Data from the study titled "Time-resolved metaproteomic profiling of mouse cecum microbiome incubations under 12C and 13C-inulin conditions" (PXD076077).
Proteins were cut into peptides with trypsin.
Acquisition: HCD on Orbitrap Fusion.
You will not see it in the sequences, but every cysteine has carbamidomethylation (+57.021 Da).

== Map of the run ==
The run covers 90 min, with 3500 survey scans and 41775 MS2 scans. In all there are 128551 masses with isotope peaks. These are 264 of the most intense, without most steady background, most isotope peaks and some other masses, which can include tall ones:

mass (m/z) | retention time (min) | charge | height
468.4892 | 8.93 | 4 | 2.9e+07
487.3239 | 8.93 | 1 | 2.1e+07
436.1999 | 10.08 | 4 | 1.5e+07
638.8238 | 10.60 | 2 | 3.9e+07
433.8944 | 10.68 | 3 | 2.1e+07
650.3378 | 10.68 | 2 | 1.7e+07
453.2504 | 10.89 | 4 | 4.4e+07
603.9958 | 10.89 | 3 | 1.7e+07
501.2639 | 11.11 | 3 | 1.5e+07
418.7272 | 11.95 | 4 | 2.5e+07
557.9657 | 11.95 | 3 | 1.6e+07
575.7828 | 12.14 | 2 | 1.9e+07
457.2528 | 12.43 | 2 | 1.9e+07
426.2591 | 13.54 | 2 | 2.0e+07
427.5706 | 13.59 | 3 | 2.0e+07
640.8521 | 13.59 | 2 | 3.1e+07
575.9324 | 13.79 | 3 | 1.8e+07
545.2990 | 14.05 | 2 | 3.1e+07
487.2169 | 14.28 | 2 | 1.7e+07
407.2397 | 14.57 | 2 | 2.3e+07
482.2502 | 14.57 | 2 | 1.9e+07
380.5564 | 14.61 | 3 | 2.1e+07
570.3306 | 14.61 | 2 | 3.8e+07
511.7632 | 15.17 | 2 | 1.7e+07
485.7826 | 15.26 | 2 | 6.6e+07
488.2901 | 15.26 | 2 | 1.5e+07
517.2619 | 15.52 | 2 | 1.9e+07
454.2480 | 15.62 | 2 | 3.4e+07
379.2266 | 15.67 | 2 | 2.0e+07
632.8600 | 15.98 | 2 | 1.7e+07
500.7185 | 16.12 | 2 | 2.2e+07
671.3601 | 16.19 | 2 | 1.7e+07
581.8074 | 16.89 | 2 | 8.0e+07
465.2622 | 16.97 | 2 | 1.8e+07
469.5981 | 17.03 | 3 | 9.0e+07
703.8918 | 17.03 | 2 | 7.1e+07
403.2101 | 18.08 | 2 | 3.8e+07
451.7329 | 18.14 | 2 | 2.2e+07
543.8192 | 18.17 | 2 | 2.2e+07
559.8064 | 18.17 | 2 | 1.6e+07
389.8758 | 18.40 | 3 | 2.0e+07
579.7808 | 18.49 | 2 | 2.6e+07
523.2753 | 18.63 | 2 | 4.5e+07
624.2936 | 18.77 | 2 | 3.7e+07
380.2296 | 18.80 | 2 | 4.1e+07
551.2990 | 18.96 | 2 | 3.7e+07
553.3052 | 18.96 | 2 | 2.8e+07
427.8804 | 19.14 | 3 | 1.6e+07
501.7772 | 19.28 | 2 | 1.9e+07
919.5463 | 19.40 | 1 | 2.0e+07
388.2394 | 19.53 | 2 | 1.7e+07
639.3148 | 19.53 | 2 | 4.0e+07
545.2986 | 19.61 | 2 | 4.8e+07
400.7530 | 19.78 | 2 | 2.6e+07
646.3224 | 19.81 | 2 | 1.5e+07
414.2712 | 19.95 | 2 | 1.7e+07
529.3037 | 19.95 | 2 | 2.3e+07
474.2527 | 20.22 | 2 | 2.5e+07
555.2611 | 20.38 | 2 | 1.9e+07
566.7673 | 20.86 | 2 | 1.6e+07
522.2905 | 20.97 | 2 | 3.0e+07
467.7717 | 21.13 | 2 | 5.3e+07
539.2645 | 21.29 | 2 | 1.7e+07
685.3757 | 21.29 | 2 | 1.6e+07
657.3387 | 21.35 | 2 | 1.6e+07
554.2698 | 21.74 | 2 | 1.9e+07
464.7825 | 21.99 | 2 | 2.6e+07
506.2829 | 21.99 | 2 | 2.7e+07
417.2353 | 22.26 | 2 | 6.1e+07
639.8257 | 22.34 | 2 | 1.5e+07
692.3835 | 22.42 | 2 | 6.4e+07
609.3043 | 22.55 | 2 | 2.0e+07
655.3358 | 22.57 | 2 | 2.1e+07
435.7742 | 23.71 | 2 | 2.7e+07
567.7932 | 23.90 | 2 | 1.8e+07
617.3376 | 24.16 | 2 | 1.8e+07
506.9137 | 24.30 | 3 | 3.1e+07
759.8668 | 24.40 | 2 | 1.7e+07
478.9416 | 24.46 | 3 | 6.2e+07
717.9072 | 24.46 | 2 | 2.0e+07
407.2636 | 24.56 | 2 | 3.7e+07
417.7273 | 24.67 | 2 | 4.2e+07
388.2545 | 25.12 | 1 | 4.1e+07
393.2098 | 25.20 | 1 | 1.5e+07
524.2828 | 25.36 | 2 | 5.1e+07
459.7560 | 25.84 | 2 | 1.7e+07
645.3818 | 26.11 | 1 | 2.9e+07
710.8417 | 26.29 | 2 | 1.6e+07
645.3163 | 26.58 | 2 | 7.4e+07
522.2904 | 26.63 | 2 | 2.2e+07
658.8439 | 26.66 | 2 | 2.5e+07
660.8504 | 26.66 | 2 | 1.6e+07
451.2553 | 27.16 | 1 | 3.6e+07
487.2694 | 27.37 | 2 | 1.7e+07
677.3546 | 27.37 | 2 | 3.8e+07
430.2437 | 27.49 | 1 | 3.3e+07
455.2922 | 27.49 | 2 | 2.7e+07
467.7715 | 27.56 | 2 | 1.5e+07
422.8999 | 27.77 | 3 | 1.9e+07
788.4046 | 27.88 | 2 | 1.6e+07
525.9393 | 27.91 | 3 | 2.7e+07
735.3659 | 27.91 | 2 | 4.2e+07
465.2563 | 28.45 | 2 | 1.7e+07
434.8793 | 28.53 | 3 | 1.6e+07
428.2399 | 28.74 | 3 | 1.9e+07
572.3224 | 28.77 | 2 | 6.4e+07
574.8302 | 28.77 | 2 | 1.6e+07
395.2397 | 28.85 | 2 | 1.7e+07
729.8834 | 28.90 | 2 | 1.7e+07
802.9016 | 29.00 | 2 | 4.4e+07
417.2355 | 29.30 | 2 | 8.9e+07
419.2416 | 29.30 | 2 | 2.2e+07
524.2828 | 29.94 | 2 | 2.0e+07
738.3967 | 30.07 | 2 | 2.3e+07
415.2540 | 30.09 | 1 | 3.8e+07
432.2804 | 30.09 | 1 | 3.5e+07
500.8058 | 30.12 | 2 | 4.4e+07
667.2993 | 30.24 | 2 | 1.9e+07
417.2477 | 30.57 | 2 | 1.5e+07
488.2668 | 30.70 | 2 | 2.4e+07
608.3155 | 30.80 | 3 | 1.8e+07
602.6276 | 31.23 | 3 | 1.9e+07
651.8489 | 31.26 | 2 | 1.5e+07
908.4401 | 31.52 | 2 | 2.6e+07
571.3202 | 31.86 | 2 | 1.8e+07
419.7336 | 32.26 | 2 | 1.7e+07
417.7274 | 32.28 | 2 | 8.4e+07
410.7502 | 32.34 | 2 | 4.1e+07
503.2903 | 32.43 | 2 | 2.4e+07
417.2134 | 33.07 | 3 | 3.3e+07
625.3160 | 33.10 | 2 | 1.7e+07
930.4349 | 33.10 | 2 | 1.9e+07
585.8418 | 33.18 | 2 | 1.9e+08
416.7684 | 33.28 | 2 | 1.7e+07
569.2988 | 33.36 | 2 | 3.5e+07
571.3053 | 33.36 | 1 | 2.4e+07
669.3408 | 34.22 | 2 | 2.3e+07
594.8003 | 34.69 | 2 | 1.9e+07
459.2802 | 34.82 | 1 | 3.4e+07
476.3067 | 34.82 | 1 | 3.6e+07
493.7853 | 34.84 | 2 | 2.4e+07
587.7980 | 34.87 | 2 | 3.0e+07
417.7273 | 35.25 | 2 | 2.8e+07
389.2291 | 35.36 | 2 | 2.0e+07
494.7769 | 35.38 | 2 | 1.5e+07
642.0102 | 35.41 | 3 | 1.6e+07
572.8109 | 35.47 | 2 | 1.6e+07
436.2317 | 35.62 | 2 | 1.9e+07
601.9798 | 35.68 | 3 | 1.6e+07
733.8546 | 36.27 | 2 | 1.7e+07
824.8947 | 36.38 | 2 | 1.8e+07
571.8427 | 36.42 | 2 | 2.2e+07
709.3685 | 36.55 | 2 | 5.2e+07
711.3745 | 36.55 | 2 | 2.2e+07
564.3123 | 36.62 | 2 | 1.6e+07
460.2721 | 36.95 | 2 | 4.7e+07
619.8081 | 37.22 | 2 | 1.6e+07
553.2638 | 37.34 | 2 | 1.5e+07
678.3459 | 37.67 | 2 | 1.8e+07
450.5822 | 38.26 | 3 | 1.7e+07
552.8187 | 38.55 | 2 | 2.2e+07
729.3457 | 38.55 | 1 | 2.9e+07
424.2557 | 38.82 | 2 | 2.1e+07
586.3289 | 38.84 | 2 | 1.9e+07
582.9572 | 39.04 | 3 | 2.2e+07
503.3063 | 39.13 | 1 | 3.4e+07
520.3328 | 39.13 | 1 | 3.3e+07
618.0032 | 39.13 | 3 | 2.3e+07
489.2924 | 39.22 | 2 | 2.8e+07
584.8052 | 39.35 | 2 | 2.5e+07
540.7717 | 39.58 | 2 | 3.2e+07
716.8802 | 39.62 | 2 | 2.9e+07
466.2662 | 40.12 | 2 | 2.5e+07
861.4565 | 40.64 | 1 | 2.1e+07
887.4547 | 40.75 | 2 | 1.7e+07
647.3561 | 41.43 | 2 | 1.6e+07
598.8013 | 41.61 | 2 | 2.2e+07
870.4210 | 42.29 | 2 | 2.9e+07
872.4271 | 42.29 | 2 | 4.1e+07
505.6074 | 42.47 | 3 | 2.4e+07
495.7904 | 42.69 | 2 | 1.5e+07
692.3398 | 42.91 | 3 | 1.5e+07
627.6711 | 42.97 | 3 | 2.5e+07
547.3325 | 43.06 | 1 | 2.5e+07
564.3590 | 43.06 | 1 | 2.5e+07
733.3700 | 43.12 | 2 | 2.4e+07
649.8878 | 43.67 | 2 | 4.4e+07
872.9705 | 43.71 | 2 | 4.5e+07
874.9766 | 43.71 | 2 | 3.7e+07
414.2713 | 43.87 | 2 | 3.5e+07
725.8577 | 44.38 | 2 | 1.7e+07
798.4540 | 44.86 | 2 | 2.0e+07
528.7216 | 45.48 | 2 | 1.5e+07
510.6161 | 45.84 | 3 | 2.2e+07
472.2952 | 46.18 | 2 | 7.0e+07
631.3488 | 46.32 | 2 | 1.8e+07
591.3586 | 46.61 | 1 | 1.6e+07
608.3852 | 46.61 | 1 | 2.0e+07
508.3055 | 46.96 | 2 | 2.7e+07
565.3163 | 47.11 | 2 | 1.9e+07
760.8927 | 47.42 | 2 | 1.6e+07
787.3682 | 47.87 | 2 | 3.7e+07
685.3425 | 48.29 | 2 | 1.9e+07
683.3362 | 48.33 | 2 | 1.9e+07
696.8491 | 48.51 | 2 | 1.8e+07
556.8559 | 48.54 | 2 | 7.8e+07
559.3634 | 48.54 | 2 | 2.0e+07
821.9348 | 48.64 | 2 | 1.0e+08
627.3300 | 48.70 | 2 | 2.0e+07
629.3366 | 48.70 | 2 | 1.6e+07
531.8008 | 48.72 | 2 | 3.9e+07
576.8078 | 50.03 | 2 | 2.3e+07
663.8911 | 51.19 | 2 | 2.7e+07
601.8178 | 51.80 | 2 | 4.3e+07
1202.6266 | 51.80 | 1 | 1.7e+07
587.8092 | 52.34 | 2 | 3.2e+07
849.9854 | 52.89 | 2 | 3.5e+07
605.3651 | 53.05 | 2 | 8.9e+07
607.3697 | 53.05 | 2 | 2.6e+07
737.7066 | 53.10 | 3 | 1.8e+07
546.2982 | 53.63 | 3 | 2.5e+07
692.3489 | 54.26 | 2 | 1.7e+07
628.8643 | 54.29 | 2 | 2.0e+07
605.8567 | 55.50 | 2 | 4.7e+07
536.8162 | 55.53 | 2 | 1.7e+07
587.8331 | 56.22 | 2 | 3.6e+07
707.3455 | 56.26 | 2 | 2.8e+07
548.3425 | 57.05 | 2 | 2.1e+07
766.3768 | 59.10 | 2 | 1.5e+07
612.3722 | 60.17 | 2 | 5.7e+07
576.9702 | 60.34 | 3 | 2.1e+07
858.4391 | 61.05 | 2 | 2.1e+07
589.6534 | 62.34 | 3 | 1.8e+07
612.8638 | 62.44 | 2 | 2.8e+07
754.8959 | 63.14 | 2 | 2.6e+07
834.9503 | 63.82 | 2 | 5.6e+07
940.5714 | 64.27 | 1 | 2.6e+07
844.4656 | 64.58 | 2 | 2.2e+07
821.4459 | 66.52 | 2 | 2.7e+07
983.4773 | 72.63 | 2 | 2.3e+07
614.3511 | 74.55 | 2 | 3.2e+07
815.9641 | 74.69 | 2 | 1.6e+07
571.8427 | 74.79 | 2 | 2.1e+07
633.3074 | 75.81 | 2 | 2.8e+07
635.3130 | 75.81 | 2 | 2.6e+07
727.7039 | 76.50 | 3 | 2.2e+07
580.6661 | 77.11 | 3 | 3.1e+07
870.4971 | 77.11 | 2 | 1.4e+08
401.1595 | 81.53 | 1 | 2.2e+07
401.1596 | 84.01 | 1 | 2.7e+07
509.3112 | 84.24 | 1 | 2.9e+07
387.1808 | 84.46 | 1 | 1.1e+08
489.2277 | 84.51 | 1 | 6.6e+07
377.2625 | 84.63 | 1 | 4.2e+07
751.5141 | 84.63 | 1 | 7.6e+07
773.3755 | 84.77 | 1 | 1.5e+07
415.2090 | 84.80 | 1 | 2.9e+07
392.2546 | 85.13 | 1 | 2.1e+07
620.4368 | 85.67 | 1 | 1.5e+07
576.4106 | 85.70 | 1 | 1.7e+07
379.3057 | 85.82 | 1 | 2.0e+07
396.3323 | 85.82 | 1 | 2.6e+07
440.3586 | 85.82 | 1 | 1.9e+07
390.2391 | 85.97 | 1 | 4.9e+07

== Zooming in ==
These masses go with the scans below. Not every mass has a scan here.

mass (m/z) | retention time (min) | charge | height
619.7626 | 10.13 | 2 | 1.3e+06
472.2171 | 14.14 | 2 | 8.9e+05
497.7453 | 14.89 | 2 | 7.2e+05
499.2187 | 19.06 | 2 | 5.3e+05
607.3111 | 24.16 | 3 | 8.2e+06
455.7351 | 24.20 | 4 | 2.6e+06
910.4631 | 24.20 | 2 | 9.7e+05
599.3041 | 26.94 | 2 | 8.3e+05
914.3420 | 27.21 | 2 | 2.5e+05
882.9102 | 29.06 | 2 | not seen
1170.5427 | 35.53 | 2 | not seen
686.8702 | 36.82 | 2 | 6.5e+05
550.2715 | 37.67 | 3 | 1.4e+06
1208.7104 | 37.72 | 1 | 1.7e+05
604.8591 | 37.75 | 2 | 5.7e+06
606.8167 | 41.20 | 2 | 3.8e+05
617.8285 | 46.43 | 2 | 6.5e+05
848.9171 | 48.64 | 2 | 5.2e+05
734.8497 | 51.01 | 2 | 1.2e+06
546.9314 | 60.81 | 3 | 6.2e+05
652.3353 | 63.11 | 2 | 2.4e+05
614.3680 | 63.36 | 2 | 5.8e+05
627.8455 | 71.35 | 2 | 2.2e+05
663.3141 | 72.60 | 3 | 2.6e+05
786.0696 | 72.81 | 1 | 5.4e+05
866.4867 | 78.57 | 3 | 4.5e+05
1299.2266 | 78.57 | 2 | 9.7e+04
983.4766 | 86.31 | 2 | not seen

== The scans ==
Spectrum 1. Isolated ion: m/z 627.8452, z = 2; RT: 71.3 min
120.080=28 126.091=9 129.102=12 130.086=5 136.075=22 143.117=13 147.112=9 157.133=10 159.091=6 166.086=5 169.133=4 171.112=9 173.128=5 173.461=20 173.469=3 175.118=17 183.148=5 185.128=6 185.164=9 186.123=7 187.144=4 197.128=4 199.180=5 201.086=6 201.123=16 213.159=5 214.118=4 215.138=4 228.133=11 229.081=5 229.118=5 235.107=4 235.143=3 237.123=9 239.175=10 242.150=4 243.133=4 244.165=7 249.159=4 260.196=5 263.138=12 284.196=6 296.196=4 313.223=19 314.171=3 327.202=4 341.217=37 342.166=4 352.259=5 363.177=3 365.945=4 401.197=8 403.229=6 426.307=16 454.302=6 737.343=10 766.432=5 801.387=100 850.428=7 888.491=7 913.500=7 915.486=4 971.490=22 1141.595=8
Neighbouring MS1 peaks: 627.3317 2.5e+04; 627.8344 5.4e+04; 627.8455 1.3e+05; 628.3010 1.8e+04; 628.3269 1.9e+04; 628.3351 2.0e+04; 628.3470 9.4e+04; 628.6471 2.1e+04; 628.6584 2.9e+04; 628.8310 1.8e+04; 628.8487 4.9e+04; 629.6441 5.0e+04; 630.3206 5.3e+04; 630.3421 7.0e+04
Call: IGIGIPWDLDR - almost certain
Fragment assignments: 143.117 [a2]; 159.091 [imm. W]; 171.112 [b2]; 175.118 [y1]; 228.133 [internal GIG]; 284.196 [b3]; 313.223 [a4]; 341.217 [b4]; 401.197 [y6(2+)]; 403.229 [y3]; 426.307 [a5]; 454.302 [b5]; 801.387 [y6]; 971.490 [y8]; 1141.595 [y10]

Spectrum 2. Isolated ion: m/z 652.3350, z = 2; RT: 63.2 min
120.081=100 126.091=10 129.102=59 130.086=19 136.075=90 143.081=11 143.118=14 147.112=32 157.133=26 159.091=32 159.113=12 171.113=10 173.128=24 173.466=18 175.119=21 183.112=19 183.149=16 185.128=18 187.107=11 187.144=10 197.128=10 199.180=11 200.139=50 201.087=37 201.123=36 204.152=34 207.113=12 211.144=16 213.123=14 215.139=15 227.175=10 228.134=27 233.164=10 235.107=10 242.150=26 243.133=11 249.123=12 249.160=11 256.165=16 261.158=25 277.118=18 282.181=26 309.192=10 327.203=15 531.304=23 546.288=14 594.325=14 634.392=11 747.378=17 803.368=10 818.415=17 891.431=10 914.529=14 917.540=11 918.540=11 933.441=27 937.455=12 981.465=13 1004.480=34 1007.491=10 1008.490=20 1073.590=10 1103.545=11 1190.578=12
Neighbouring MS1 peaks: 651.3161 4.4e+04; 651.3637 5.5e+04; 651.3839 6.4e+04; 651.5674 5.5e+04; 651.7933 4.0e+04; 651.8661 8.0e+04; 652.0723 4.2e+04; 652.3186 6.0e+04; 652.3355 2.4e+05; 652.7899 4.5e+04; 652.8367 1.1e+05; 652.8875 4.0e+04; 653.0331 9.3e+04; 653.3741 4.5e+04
Call: ISVADATDWLGR - almost certain
Fragment assignments: 159.091 [imm. W]; 173.128 [a2]; 175.119 [y1]; 183.112 [b2-H2O]; 201.123 [b2]; 282.181 [b3-H2O]; 531.304 [y4]; 747.378 [y6]; 818.415 [y7]; 933.441 [y8]; 1004.480 [y9]; 1103.545 [y10]; 1190.578 [y11]

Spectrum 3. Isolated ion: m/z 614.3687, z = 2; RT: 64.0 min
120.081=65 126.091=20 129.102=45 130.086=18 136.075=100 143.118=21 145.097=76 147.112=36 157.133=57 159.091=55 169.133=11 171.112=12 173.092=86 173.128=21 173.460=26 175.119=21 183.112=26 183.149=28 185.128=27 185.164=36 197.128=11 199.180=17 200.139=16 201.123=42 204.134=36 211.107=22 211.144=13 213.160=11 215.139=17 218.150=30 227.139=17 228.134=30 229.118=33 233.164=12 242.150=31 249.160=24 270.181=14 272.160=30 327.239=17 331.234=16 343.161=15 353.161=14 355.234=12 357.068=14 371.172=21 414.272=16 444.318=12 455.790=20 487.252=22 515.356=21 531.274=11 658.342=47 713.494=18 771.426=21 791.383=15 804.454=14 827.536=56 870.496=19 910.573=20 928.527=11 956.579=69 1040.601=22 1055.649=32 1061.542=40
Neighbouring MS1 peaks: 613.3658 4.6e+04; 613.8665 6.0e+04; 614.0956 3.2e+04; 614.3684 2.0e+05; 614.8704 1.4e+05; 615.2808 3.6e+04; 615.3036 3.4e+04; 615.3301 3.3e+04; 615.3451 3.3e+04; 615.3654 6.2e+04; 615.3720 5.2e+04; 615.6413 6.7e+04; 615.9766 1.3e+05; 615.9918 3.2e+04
Call: no peptide assigned

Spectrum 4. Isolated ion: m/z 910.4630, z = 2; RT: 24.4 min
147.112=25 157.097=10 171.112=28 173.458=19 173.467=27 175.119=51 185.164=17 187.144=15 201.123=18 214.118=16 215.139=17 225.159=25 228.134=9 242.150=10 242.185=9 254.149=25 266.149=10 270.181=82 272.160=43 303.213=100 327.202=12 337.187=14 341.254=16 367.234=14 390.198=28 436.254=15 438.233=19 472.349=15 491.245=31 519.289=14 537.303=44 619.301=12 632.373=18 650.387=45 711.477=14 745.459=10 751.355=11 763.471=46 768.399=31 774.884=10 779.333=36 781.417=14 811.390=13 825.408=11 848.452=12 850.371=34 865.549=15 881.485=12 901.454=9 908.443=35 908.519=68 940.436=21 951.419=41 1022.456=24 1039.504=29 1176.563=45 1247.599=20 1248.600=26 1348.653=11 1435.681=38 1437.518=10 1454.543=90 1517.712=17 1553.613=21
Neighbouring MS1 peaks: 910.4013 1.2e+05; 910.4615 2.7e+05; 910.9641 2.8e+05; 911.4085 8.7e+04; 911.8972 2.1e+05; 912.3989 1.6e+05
Call: GITISTAHVEYETDKR - almost certain
Fragment assignments: 171.112 [b2]; 175.119 [y1]; 254.149 [b3-H2O]; 272.160 [b3]; 303.213 [y2]; 367.234 [b4-H2O]; 519.289 [y4]; 774.884 [y13(2+)]; 781.417 [b8]; 811.390 [y6]; 825.408 [y14(2+)]; 901.454 [prec-H2O(2+)]; 940.436 [y7]; 1039.504 [y8]; 1176.563 [y9]; 1247.599 [y10]; 1248.600 [y10+i]; 1348.653 [y11]; 1435.681 [y12]; 1517.712 [b14]

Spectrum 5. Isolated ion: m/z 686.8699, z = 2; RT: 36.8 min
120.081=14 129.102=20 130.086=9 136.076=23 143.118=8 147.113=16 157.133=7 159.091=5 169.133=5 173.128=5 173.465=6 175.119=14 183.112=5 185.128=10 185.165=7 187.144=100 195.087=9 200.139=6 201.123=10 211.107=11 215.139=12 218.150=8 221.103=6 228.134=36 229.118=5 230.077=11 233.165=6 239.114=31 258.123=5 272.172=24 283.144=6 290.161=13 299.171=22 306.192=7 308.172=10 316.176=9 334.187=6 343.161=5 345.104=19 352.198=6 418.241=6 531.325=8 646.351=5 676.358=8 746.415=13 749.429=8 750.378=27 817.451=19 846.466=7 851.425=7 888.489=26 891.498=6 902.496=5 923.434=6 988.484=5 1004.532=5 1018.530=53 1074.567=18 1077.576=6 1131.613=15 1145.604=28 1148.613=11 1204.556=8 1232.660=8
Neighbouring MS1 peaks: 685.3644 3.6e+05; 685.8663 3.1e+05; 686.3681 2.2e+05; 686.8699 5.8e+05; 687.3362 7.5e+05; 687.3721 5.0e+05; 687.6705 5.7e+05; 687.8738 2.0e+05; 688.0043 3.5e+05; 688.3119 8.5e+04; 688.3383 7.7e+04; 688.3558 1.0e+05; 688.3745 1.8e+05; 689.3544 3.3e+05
Call: VQAWAASQLAATR - almost certain
Fragment assignments: 159.091 [imm. W]; 175.119 [y1]; 200.139 [a2]; 211.107 [b2-NH3]; 228.134 [b2]; 299.171 [b3]; 418.241 [y4]; 531.325 [y5]; 746.415 [y7]; 817.451 [y8]; 888.489 [y9]; 1074.567 [y10]; 1145.604 [y11]
Looks chimeric with: TIDNDLALTDHTPGYGSAAK/3 at m/z 687.34, with 147.113 [y1]; 215.139 [b2]; 218.150 [y2]; 750.378 [y8]; 851.425 [y9]; 988.484 [y10]; 1204.556 [y12]

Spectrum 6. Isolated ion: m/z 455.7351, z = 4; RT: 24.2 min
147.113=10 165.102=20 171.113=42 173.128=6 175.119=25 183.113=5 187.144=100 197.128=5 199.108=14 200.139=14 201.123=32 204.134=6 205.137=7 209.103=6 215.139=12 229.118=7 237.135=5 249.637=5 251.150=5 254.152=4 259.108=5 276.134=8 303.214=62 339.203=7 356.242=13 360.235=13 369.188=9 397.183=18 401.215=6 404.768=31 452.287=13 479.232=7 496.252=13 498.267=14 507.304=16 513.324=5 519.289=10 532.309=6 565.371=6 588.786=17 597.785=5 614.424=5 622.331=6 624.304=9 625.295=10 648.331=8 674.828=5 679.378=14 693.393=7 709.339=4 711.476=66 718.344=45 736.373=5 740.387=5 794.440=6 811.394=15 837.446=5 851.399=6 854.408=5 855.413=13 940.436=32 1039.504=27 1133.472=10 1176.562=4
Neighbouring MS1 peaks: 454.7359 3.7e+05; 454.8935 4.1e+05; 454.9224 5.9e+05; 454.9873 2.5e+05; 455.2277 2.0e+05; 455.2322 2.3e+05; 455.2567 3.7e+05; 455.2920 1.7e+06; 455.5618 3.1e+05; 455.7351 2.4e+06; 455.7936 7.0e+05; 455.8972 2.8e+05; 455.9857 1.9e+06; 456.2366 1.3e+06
Same neutral mass as scan 4, at another charge and at about the same time. Shared peaks include that scan's b2, y1, y2, y4, y6, y7, y8 and y9.
Call: GITISTAHVEYETDKR - almost certain
Fragment assignments: 171.113 [b2]; 175.119 [y1]; 254.152 [b3-H2O]; 303.214 [y2]; 397.183 [internal STAH]; 401.215 [y3-NH3]; 479.232 [y12(3+)]; 519.289 [y4]; 588.786 [y9(2+)]; 624.304 [y10(2+)]; 648.331 [y5]; 674.828 [y11(2+)]; 709.339 [y12-H2O(2+)]; 718.344 [y12(2+)]; 811.394 [y6]; 940.436 [y7]; 1039.504 [y8]; 1176.562 [y9]

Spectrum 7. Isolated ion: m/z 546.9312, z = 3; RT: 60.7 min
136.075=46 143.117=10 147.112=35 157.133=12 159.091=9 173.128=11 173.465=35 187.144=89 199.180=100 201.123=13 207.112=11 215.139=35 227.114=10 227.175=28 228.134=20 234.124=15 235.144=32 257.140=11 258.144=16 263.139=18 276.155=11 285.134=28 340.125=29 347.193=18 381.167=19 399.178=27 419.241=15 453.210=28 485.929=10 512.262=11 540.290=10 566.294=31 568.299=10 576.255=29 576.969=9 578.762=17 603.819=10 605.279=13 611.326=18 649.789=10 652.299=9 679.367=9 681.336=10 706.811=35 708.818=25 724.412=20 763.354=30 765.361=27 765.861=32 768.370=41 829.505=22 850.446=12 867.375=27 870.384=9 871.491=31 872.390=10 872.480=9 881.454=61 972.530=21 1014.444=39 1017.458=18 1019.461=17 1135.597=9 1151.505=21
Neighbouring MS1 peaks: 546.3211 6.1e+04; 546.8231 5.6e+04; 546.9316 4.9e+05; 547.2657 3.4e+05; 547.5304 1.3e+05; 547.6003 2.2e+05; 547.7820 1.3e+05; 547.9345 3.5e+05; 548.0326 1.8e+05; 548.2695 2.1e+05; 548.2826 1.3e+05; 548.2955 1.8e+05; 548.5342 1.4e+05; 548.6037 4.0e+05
Call: ILNFHFFDEEAEK - almost certain
Fragment assignments: 147.112 [y1]; 199.180 [a2]; 227.175 [b2]; 258.144 [y2-H2O]; 276.155 [y2]; 347.193 [y3]; 399.178 [internal NFH]; 512.262 [internal LNFH]; 576.255 [y9(2+)]; 605.279 [y5]; 649.789 [y10(2+)]; 706.811 [y11(2+)]; 763.354 [y12(2+)]; 867.375 [y7]; 1014.444 [y8]; 1151.505 [y9]

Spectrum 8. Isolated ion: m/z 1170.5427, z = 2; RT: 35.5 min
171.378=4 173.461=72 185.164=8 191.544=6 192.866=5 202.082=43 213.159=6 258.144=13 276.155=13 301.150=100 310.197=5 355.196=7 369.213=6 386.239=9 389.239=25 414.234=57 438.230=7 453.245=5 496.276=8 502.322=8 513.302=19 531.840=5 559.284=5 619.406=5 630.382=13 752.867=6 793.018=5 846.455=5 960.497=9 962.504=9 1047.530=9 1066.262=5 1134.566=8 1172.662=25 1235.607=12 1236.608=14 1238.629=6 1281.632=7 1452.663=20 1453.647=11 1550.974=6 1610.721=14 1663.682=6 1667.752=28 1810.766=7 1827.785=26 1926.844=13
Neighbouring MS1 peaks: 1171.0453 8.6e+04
Call: SNVLVCGGTGCTSSNSEQIIEK - almost certain
Fragment assignments: 185.164 [internal VL-CO]; 202.082 [b2]; 213.159 [internal VL]; 258.144 [y2-H2O]; 276.155 [y2]; 301.150 [b3]; 386.239 [a4]; 389.239 [y3]; 414.234 [b4]; 496.276 [b5-NH3]; 502.322 [y4]; 513.302 [b5]; 630.382 [y5]; 846.455 [y7]; 960.497 [y8]; 1047.530 [y9]; 1134.566 [y10]; 1235.607 [y11]; 1236.608 [y11+i]; 1452.663 [y13]; 1610.721 [y15]; 1667.752 [y16]; 1810.766 [y17-NH3]; 1827.785 [y17]; 1926.844 [y18]

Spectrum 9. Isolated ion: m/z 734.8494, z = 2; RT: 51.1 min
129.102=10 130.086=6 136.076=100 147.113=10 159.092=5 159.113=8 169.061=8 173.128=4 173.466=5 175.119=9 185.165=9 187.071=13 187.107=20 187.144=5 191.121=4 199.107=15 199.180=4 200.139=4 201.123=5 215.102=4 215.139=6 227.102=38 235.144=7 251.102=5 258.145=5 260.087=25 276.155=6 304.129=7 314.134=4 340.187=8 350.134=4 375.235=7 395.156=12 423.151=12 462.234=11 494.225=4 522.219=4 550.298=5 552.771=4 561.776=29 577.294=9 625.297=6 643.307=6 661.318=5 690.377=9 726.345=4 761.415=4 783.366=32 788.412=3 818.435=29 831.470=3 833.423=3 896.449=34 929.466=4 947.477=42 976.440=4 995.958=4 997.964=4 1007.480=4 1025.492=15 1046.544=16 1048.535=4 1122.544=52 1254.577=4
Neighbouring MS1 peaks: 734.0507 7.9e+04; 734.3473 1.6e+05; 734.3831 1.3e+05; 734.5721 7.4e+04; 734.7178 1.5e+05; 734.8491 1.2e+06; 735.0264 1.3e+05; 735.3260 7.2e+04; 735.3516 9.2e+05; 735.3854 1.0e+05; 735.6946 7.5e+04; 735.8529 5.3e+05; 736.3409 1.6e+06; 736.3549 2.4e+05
Call: ITDATEYLDWNK - less likely
Fragment assignments: 129.102 [y1-H2O]; 130.086 [y1-NH3]; 136.076 [imm. Y]; 147.113 [y1]; 159.092 [imm. W]; 187.144 [a2]; 215.139 [b2]; 726.345 [prec-NH3(2+)]; 1254.577 [y10]

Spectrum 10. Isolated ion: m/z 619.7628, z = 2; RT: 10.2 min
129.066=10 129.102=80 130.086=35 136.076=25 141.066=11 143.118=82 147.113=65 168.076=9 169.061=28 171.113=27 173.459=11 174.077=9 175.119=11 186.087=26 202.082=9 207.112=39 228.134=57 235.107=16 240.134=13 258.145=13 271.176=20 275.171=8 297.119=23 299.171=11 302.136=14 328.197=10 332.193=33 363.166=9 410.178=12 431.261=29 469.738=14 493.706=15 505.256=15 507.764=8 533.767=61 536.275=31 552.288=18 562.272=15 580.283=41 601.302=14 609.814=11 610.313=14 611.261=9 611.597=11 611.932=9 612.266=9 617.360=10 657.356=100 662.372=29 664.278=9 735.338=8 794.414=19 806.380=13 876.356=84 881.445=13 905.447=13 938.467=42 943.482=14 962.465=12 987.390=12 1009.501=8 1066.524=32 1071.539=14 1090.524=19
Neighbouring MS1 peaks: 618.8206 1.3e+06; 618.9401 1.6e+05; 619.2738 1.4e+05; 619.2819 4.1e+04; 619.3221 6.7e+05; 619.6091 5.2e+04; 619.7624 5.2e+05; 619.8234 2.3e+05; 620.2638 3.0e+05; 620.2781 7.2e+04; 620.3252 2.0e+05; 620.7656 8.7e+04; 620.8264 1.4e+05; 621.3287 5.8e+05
Call: unassigned
Part of the spectrum fits: GLGAGSHPEVGQK/2 at m/z 618.82, with 147.113 [y1]; 171.113 [b2]; 228.134 [b3]; 275.171 [y2]; 299.171 [b4]; 332.193 [y3]; 431.261 [y4]; 580.283 [b7]; 657.356 [y6]; 794.414 [y7]; 806.380 [b9]; 881.445 [y8]; 905.447 [b10]; 938.467 [y9]; 962.465 [b11]; 1009.501 [y10]; 1066.524 [y11]; 1090.524 [b12]

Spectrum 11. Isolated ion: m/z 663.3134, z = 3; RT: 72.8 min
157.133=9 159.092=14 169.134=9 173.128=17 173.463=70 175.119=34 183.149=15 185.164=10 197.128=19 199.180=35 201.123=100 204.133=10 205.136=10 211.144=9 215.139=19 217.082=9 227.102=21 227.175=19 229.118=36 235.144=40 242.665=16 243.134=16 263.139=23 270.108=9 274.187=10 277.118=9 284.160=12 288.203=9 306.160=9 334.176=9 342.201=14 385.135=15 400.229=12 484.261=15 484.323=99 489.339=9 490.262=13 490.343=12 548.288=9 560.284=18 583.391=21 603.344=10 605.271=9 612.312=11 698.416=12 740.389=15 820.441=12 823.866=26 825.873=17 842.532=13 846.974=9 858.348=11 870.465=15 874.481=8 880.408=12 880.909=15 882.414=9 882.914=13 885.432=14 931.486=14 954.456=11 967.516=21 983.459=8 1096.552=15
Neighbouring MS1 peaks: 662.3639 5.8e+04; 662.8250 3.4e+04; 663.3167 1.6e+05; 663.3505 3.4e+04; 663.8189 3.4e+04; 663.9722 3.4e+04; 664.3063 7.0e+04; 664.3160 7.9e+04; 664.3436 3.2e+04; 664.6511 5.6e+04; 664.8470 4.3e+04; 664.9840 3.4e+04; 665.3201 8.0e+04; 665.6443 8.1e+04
Call: DLLSEYDYPGDDVPVIR + a sodium ion in place of a proton (+21.982 Da) (site open) - highly likely
Fragment assignments: 175.119 [y1]; 201.123 [a2]; 229.118 [b2]; 242.665 [y4(2+)]; 270.108 [internal PGD]; 288.203 [y2]; 342.201 [b3]; 385.135 [internal PGDD]; 484.261 [y9(2+)]; 484.323 [y4]; 583.391 [y5]; 698.416 [y6]; 823.866 [y14(2+)]; 858.348 [b7]; 870.465 [y8]; 880.408 [y15(2+)]; 880.909 [y15(2+)+i]; 967.516 [y9]

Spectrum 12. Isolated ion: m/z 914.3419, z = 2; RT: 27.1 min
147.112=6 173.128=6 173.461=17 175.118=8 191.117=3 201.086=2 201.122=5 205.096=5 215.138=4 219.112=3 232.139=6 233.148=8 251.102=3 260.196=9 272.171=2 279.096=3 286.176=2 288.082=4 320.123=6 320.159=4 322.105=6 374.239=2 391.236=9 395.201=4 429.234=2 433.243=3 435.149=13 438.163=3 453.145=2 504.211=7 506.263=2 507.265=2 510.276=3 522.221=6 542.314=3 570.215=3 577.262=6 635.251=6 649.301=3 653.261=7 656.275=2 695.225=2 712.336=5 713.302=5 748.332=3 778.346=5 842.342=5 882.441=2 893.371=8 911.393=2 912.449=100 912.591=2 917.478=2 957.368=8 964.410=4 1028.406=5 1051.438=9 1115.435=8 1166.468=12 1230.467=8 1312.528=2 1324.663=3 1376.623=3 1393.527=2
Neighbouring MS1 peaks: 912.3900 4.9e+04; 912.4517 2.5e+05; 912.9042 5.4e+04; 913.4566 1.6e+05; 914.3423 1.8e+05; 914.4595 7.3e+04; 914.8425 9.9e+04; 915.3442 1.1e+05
Call: FGDDYDSADEGNM(+15.99)YGR - almost certain
Fragment assignments: 175.118 [y1]; 205.096 [b2]; 232.139 [y2]; 288.082 [internal GDD]; 320.123 [b3]; 395.201 [y3]; 435.149 [b4]; 649.301 [y6-CH4SO]; 656.275 [y5]; 695.225 [b6-H2O]; 713.302 [y6]; 778.346 [y7-CH4SO]; 842.342 [y7]; 893.371 [y8-CH4SO]; 957.368 [y8]; 964.410 [y9-CH4SO]; 1028.406 [y9]; 1051.438 [y10-CH4SO]; 1115.435 [y10]; 1166.468 [y11-CH4SO]; 1230.467 [y11]; 1393.527 [y12]

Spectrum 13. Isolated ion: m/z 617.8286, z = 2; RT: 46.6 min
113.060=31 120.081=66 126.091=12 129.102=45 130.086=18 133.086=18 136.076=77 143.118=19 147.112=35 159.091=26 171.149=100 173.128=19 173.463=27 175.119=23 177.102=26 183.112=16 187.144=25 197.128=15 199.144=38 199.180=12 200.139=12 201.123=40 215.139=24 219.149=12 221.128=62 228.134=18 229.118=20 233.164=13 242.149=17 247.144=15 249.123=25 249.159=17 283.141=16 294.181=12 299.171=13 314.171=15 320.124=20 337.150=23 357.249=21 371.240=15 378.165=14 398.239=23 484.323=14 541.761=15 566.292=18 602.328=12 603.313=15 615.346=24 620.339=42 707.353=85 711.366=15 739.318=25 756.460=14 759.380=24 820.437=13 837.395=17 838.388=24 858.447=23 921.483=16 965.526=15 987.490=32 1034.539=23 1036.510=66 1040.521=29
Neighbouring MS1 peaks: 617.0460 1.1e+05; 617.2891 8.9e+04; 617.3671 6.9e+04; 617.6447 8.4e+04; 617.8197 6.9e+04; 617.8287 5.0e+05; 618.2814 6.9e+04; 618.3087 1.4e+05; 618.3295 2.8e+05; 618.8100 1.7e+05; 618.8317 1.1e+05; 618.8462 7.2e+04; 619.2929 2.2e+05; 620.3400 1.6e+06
Call: VVDTLPNAMFK - almost certain
Fragment assignments: 120.081 [imm. F]; 129.102 [y1-H2O]; 130.086 [y1-NH3]; 147.112 [y1]; 171.149 [a2]; 199.144 [b2]; 283.141 [internal PNA]; 294.181 [y2]; 314.171 [b3]; 707.353 [y6]; 820.437 [y7]; 921.483 [y8]; 1036.510 [y9]

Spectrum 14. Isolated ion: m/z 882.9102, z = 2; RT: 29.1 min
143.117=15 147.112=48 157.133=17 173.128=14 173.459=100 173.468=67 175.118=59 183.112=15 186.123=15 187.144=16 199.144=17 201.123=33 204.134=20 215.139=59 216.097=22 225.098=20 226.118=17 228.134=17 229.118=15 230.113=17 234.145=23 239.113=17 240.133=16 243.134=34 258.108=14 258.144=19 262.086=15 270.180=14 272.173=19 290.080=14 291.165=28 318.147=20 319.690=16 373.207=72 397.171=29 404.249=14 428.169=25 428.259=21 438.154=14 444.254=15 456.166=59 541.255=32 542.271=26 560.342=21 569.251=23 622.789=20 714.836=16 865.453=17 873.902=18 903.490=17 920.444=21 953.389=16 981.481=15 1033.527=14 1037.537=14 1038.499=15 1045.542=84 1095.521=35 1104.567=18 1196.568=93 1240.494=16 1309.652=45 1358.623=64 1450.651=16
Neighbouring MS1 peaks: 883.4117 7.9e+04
Call: ACSHITGGGFYENVPR - highly likely
Fragment assignments: 175.118 [y1]; 216.097 [internal TGG]; 272.173 [y2]; 428.169 [a4]; 438.154 [b4-H2O]; 456.166 [b4]; 541.255 [a5]; 569.251 [b5]; 873.902 [prec-H2O(2+)]; 981.481 [y8]; 1038.499 [y9]; 1095.521 [y10]; 1196.568 [y11]; 1309.652 [y12]

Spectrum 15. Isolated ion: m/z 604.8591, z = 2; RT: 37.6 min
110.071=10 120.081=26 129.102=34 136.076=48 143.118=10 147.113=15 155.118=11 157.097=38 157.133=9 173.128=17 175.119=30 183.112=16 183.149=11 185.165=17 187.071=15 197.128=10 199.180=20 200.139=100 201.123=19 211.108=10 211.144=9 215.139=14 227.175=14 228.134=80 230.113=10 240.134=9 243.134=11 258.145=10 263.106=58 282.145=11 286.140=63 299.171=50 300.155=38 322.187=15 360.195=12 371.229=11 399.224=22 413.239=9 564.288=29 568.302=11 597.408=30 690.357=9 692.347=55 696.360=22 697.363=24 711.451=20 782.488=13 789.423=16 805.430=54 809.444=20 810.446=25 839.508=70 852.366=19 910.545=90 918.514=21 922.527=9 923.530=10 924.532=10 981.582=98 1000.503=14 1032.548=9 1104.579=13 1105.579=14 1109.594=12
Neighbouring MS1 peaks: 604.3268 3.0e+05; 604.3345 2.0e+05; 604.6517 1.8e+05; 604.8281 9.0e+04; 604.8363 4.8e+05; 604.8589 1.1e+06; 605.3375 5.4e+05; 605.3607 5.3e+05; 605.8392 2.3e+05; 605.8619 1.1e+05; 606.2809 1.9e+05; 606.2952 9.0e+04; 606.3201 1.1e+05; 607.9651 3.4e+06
Call: NLAAGANPIVLR - almost certain
Fragment assignments: 175.119 [y1]; 183.149 [internal PI-CO]; 200.139 [a2]; 211.108 [b2-NH3]; 211.144 [internal PI]; 228.134 [b2]; 282.145 [b3-NH3]; 299.171 [b3]; 597.408 [y5]; 711.451 [y6]; 782.488 [y7]; 839.508 [y8]; 910.545 [y9]; 981.582 [y10]

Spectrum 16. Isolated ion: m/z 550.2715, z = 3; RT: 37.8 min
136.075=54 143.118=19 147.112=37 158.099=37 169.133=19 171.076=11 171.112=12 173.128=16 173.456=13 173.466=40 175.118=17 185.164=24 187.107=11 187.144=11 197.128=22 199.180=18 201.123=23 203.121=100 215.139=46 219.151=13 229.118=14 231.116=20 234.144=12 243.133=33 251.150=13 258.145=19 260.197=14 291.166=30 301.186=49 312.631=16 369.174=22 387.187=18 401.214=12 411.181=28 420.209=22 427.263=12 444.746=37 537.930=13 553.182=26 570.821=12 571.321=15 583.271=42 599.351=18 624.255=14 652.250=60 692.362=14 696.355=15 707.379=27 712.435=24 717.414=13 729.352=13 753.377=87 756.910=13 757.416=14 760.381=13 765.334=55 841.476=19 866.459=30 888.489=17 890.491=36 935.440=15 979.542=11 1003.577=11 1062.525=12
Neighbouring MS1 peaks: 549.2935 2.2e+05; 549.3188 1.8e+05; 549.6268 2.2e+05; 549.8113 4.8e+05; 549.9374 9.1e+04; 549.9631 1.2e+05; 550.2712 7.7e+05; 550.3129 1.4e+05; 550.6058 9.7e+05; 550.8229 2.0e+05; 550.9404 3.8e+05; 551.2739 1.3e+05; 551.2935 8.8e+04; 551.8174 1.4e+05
Call: not identified

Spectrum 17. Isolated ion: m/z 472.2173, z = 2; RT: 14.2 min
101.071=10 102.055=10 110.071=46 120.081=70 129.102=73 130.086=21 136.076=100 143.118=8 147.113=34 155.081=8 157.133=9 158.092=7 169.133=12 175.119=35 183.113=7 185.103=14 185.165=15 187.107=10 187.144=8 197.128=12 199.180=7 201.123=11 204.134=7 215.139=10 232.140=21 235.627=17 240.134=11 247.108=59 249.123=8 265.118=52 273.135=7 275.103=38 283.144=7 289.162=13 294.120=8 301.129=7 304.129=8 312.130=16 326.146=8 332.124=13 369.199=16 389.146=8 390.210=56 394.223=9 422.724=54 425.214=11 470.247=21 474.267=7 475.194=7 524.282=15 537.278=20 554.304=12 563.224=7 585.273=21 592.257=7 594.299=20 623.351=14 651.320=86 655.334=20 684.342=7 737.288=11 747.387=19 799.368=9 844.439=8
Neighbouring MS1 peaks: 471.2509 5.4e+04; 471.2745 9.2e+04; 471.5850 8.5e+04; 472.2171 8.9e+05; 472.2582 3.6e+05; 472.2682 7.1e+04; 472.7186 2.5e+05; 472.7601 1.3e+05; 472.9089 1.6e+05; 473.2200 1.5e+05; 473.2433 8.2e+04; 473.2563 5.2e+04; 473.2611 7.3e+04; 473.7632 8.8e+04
Call: EYGGFTNR - almost certain
Fragment assignments: 102.055 [a1]; 120.081 [imm. F]; 136.076 [imm. Y]; 158.092 [y1-NH3]; 175.119 [y1]; 249.123 [internal FT]; 265.118 [a2]; 275.103 [b2-H2O]; 289.162 [y2]; 332.124 [b3-H2O]; 389.146 [b4-H2O]; 390.210 [y3]; 537.278 [y4]; 594.299 [y5]; 651.320 [y6]

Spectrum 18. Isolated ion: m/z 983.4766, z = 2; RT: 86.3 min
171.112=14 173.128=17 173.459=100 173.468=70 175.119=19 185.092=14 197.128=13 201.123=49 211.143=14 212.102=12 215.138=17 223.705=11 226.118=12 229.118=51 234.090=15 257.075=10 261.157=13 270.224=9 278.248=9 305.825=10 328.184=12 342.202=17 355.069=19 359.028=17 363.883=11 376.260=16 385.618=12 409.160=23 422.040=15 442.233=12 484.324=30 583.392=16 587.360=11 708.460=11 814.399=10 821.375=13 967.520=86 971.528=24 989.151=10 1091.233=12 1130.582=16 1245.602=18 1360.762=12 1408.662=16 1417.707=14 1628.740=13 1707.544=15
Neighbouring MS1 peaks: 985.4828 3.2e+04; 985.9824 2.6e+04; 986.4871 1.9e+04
Relative to scan 11, this peptide measures about 21.98 Da lighter. The peaks in common include scan 11's b2, b3, y1, y4, y5 and y9.
Call: DLLSEYDYPGDDVPVIR - almost certain
Fragment assignments: 175.119 [y1]; 201.123 [a2]; 229.118 [b2]; 342.202 [b3]; 484.324 [y4]; 583.392 [y5]; 967.520 [y9]; 1130.582 [y10]; 1245.602 [y11]; 1408.662 [y12]

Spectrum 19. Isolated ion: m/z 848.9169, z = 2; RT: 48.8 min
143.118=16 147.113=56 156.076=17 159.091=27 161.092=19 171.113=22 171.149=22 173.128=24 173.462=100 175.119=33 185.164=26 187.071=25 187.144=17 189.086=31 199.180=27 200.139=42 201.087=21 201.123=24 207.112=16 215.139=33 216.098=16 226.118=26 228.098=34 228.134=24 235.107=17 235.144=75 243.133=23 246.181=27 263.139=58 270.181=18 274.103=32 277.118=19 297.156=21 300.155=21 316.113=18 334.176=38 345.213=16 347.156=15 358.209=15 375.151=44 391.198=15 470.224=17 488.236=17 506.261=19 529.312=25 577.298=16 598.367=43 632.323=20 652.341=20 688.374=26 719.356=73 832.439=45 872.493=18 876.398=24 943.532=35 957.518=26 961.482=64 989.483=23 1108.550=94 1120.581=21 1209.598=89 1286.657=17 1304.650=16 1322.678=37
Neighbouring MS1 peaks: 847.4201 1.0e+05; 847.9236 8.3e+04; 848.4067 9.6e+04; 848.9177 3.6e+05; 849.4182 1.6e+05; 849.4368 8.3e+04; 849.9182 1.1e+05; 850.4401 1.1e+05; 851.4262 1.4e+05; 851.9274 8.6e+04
Call: TSGELTFEISQEEVK - almost certain
Fragment assignments: 147.113 [y1]; 161.092 [a2]; 189.086 [b2]; 228.098 [b3-H2O]; 246.181 [y2]; 274.103 [internal SGE]; 300.155 [internal GEL]; 347.156 [a4]; 375.151 [b4]; 470.224 [b5-H2O]; 488.236 [b5]; 632.323 [y5]; 719.356 [y6]; 832.439 [y7]; 961.482 [y8]; 1108.550 [y9]; 1209.598 [y10]; 1322.678 [y11]

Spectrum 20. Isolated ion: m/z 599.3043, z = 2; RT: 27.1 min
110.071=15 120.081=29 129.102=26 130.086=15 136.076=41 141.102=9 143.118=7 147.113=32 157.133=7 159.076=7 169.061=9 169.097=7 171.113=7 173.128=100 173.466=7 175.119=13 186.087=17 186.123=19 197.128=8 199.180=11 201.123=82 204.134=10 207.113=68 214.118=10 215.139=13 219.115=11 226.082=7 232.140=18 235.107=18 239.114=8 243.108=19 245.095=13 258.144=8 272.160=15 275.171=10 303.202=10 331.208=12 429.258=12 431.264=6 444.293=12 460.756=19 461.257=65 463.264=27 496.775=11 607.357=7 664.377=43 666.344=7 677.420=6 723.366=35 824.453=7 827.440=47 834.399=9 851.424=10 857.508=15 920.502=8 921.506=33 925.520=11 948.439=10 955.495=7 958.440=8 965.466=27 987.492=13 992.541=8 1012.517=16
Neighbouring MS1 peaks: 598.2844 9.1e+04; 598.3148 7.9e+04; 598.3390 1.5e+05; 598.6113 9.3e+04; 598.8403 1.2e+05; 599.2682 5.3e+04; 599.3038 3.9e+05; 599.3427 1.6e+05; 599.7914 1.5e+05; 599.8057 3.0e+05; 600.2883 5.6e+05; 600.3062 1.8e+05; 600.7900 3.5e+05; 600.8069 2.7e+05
Call: ANGQYGYLVGR - almost certain
Fragment assignments: 136.076 [imm. Y]; 169.061 [b2-NH3]; 175.119 [y1]; 186.087 [b2]; 226.082 [b3-NH3]; 232.140 [y2]; 243.108 [b3]; 331.208 [y3]; 444.293 [y4]; 607.357 [y5]; 664.377 [y6]; 827.440 [y7]; 955.495 [y8]; 1012.517 [y9]

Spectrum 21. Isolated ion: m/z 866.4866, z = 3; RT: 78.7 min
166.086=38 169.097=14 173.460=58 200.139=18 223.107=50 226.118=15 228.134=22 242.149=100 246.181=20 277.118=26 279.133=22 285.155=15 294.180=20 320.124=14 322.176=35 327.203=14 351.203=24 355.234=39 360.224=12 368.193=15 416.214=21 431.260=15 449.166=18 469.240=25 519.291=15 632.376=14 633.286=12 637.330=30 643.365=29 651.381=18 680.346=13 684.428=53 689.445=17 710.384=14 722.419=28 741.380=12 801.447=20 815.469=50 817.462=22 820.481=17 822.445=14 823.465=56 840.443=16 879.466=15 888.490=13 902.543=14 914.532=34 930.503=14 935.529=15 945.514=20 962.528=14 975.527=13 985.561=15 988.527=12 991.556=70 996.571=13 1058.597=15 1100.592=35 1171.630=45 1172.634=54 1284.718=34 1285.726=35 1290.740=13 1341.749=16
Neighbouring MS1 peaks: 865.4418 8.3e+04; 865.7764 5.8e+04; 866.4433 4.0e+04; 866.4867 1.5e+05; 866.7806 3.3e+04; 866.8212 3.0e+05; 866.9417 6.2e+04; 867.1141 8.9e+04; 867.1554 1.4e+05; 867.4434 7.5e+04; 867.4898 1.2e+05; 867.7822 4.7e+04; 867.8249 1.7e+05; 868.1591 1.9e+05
Call: LQIPAGAATPAPPVGPALGQAGINIVGF - highly likely
Fragment assignments: 166.086 [y1]; 223.107 [y2]; 226.118 [internal PAG]; 242.149 [b2]; 285.155 [internal GIN]; 294.180 [internal PPV]; 322.176 [y3]; 327.203 [internal NIV]; 351.203 [internal PPVG]; 355.234 [b3]; 368.193 [internal PAGAA]; 469.240 [internal PAGAAT]; 519.291 [internal PAPPVG]; 651.381 [b7]; 722.419 [b8]; 823.465 [b9]; 975.527 [y10]; 991.556 [b11]; 1284.718 [b14]; 1285.726 [b14+i]; 1341.749 [b15]

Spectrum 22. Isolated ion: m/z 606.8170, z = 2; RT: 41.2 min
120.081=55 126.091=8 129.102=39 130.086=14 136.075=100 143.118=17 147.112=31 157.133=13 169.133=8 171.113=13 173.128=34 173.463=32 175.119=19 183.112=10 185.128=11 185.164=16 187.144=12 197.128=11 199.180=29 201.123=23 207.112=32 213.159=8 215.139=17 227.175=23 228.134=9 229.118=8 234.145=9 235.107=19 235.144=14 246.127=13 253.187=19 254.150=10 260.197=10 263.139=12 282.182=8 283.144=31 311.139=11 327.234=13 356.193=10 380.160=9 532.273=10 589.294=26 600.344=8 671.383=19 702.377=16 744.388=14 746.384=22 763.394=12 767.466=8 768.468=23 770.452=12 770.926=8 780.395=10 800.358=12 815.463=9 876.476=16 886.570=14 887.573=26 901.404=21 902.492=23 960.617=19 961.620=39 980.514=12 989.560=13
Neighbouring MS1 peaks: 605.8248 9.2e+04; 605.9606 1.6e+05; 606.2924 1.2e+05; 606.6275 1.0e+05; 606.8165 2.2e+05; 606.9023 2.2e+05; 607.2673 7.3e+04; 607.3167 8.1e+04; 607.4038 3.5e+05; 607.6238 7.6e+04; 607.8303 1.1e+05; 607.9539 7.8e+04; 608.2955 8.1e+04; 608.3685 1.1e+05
Call: FYSLLGPSGSGK - highly likely
Fragment assignments: 120.081 [imm. F]; 129.102 [y1-H2O]; 130.086 [y1-NH3]; 136.075 [imm. Y]; 147.112 [y1]; 283.144 [a2]; 311.139 [b2]; 380.160 [b3-H2O]; 532.273 [y6]; 589.294 [y7]; 702.377 [y8]; 815.463 [y9]; 902.492 [y10]

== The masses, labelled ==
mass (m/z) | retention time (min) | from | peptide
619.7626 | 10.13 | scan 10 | unknown
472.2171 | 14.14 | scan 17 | EYGGFTNR
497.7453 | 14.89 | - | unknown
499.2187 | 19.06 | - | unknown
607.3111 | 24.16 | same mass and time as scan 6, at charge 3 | GITISTAHVEYETDKR
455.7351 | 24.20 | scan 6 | GITISTAHVEYETDKR
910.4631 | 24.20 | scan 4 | GITISTAHVEYETDKR
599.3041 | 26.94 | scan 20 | ANGQYGYLVGR
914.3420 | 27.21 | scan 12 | FGDDYDSADEGNM(+15.99)YGR
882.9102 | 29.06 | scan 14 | ACSHITGGGFYENVPR
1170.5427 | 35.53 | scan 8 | SNVLVCGGTGCTSSNSEQIIEK
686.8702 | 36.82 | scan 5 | VQAWAASQLAATR
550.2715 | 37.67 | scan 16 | unknown
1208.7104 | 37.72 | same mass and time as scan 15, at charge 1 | NLAAGANPIVLR
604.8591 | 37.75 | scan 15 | NLAAGANPIVLR
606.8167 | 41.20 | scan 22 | FYSLLGPSGSGK
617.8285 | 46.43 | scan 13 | VVDTLPNAMFK
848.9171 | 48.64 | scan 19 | TSGELTFEISQEEVK
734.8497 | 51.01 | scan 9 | ITDATEYLDWNK (only a guess)
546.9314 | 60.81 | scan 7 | ILNFHFFDEEAEK
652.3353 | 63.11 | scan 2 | ISVADATDWLGR
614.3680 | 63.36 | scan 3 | unknown
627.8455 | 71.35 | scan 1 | IGIGIPWDLDR
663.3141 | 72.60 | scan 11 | DLLSEYDYPGDDVPVIR + a sodium ion in place of a proton (+21.982 Da) (site open)
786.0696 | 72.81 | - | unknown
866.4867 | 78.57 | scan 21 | LQIPAGAATPAPPVGPALGQAGINIVGF
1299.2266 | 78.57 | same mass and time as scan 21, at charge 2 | LQIPAGAATPAPPVGPALGQAGINIVGF
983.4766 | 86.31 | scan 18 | DLLSEYDYPGDDVPVIR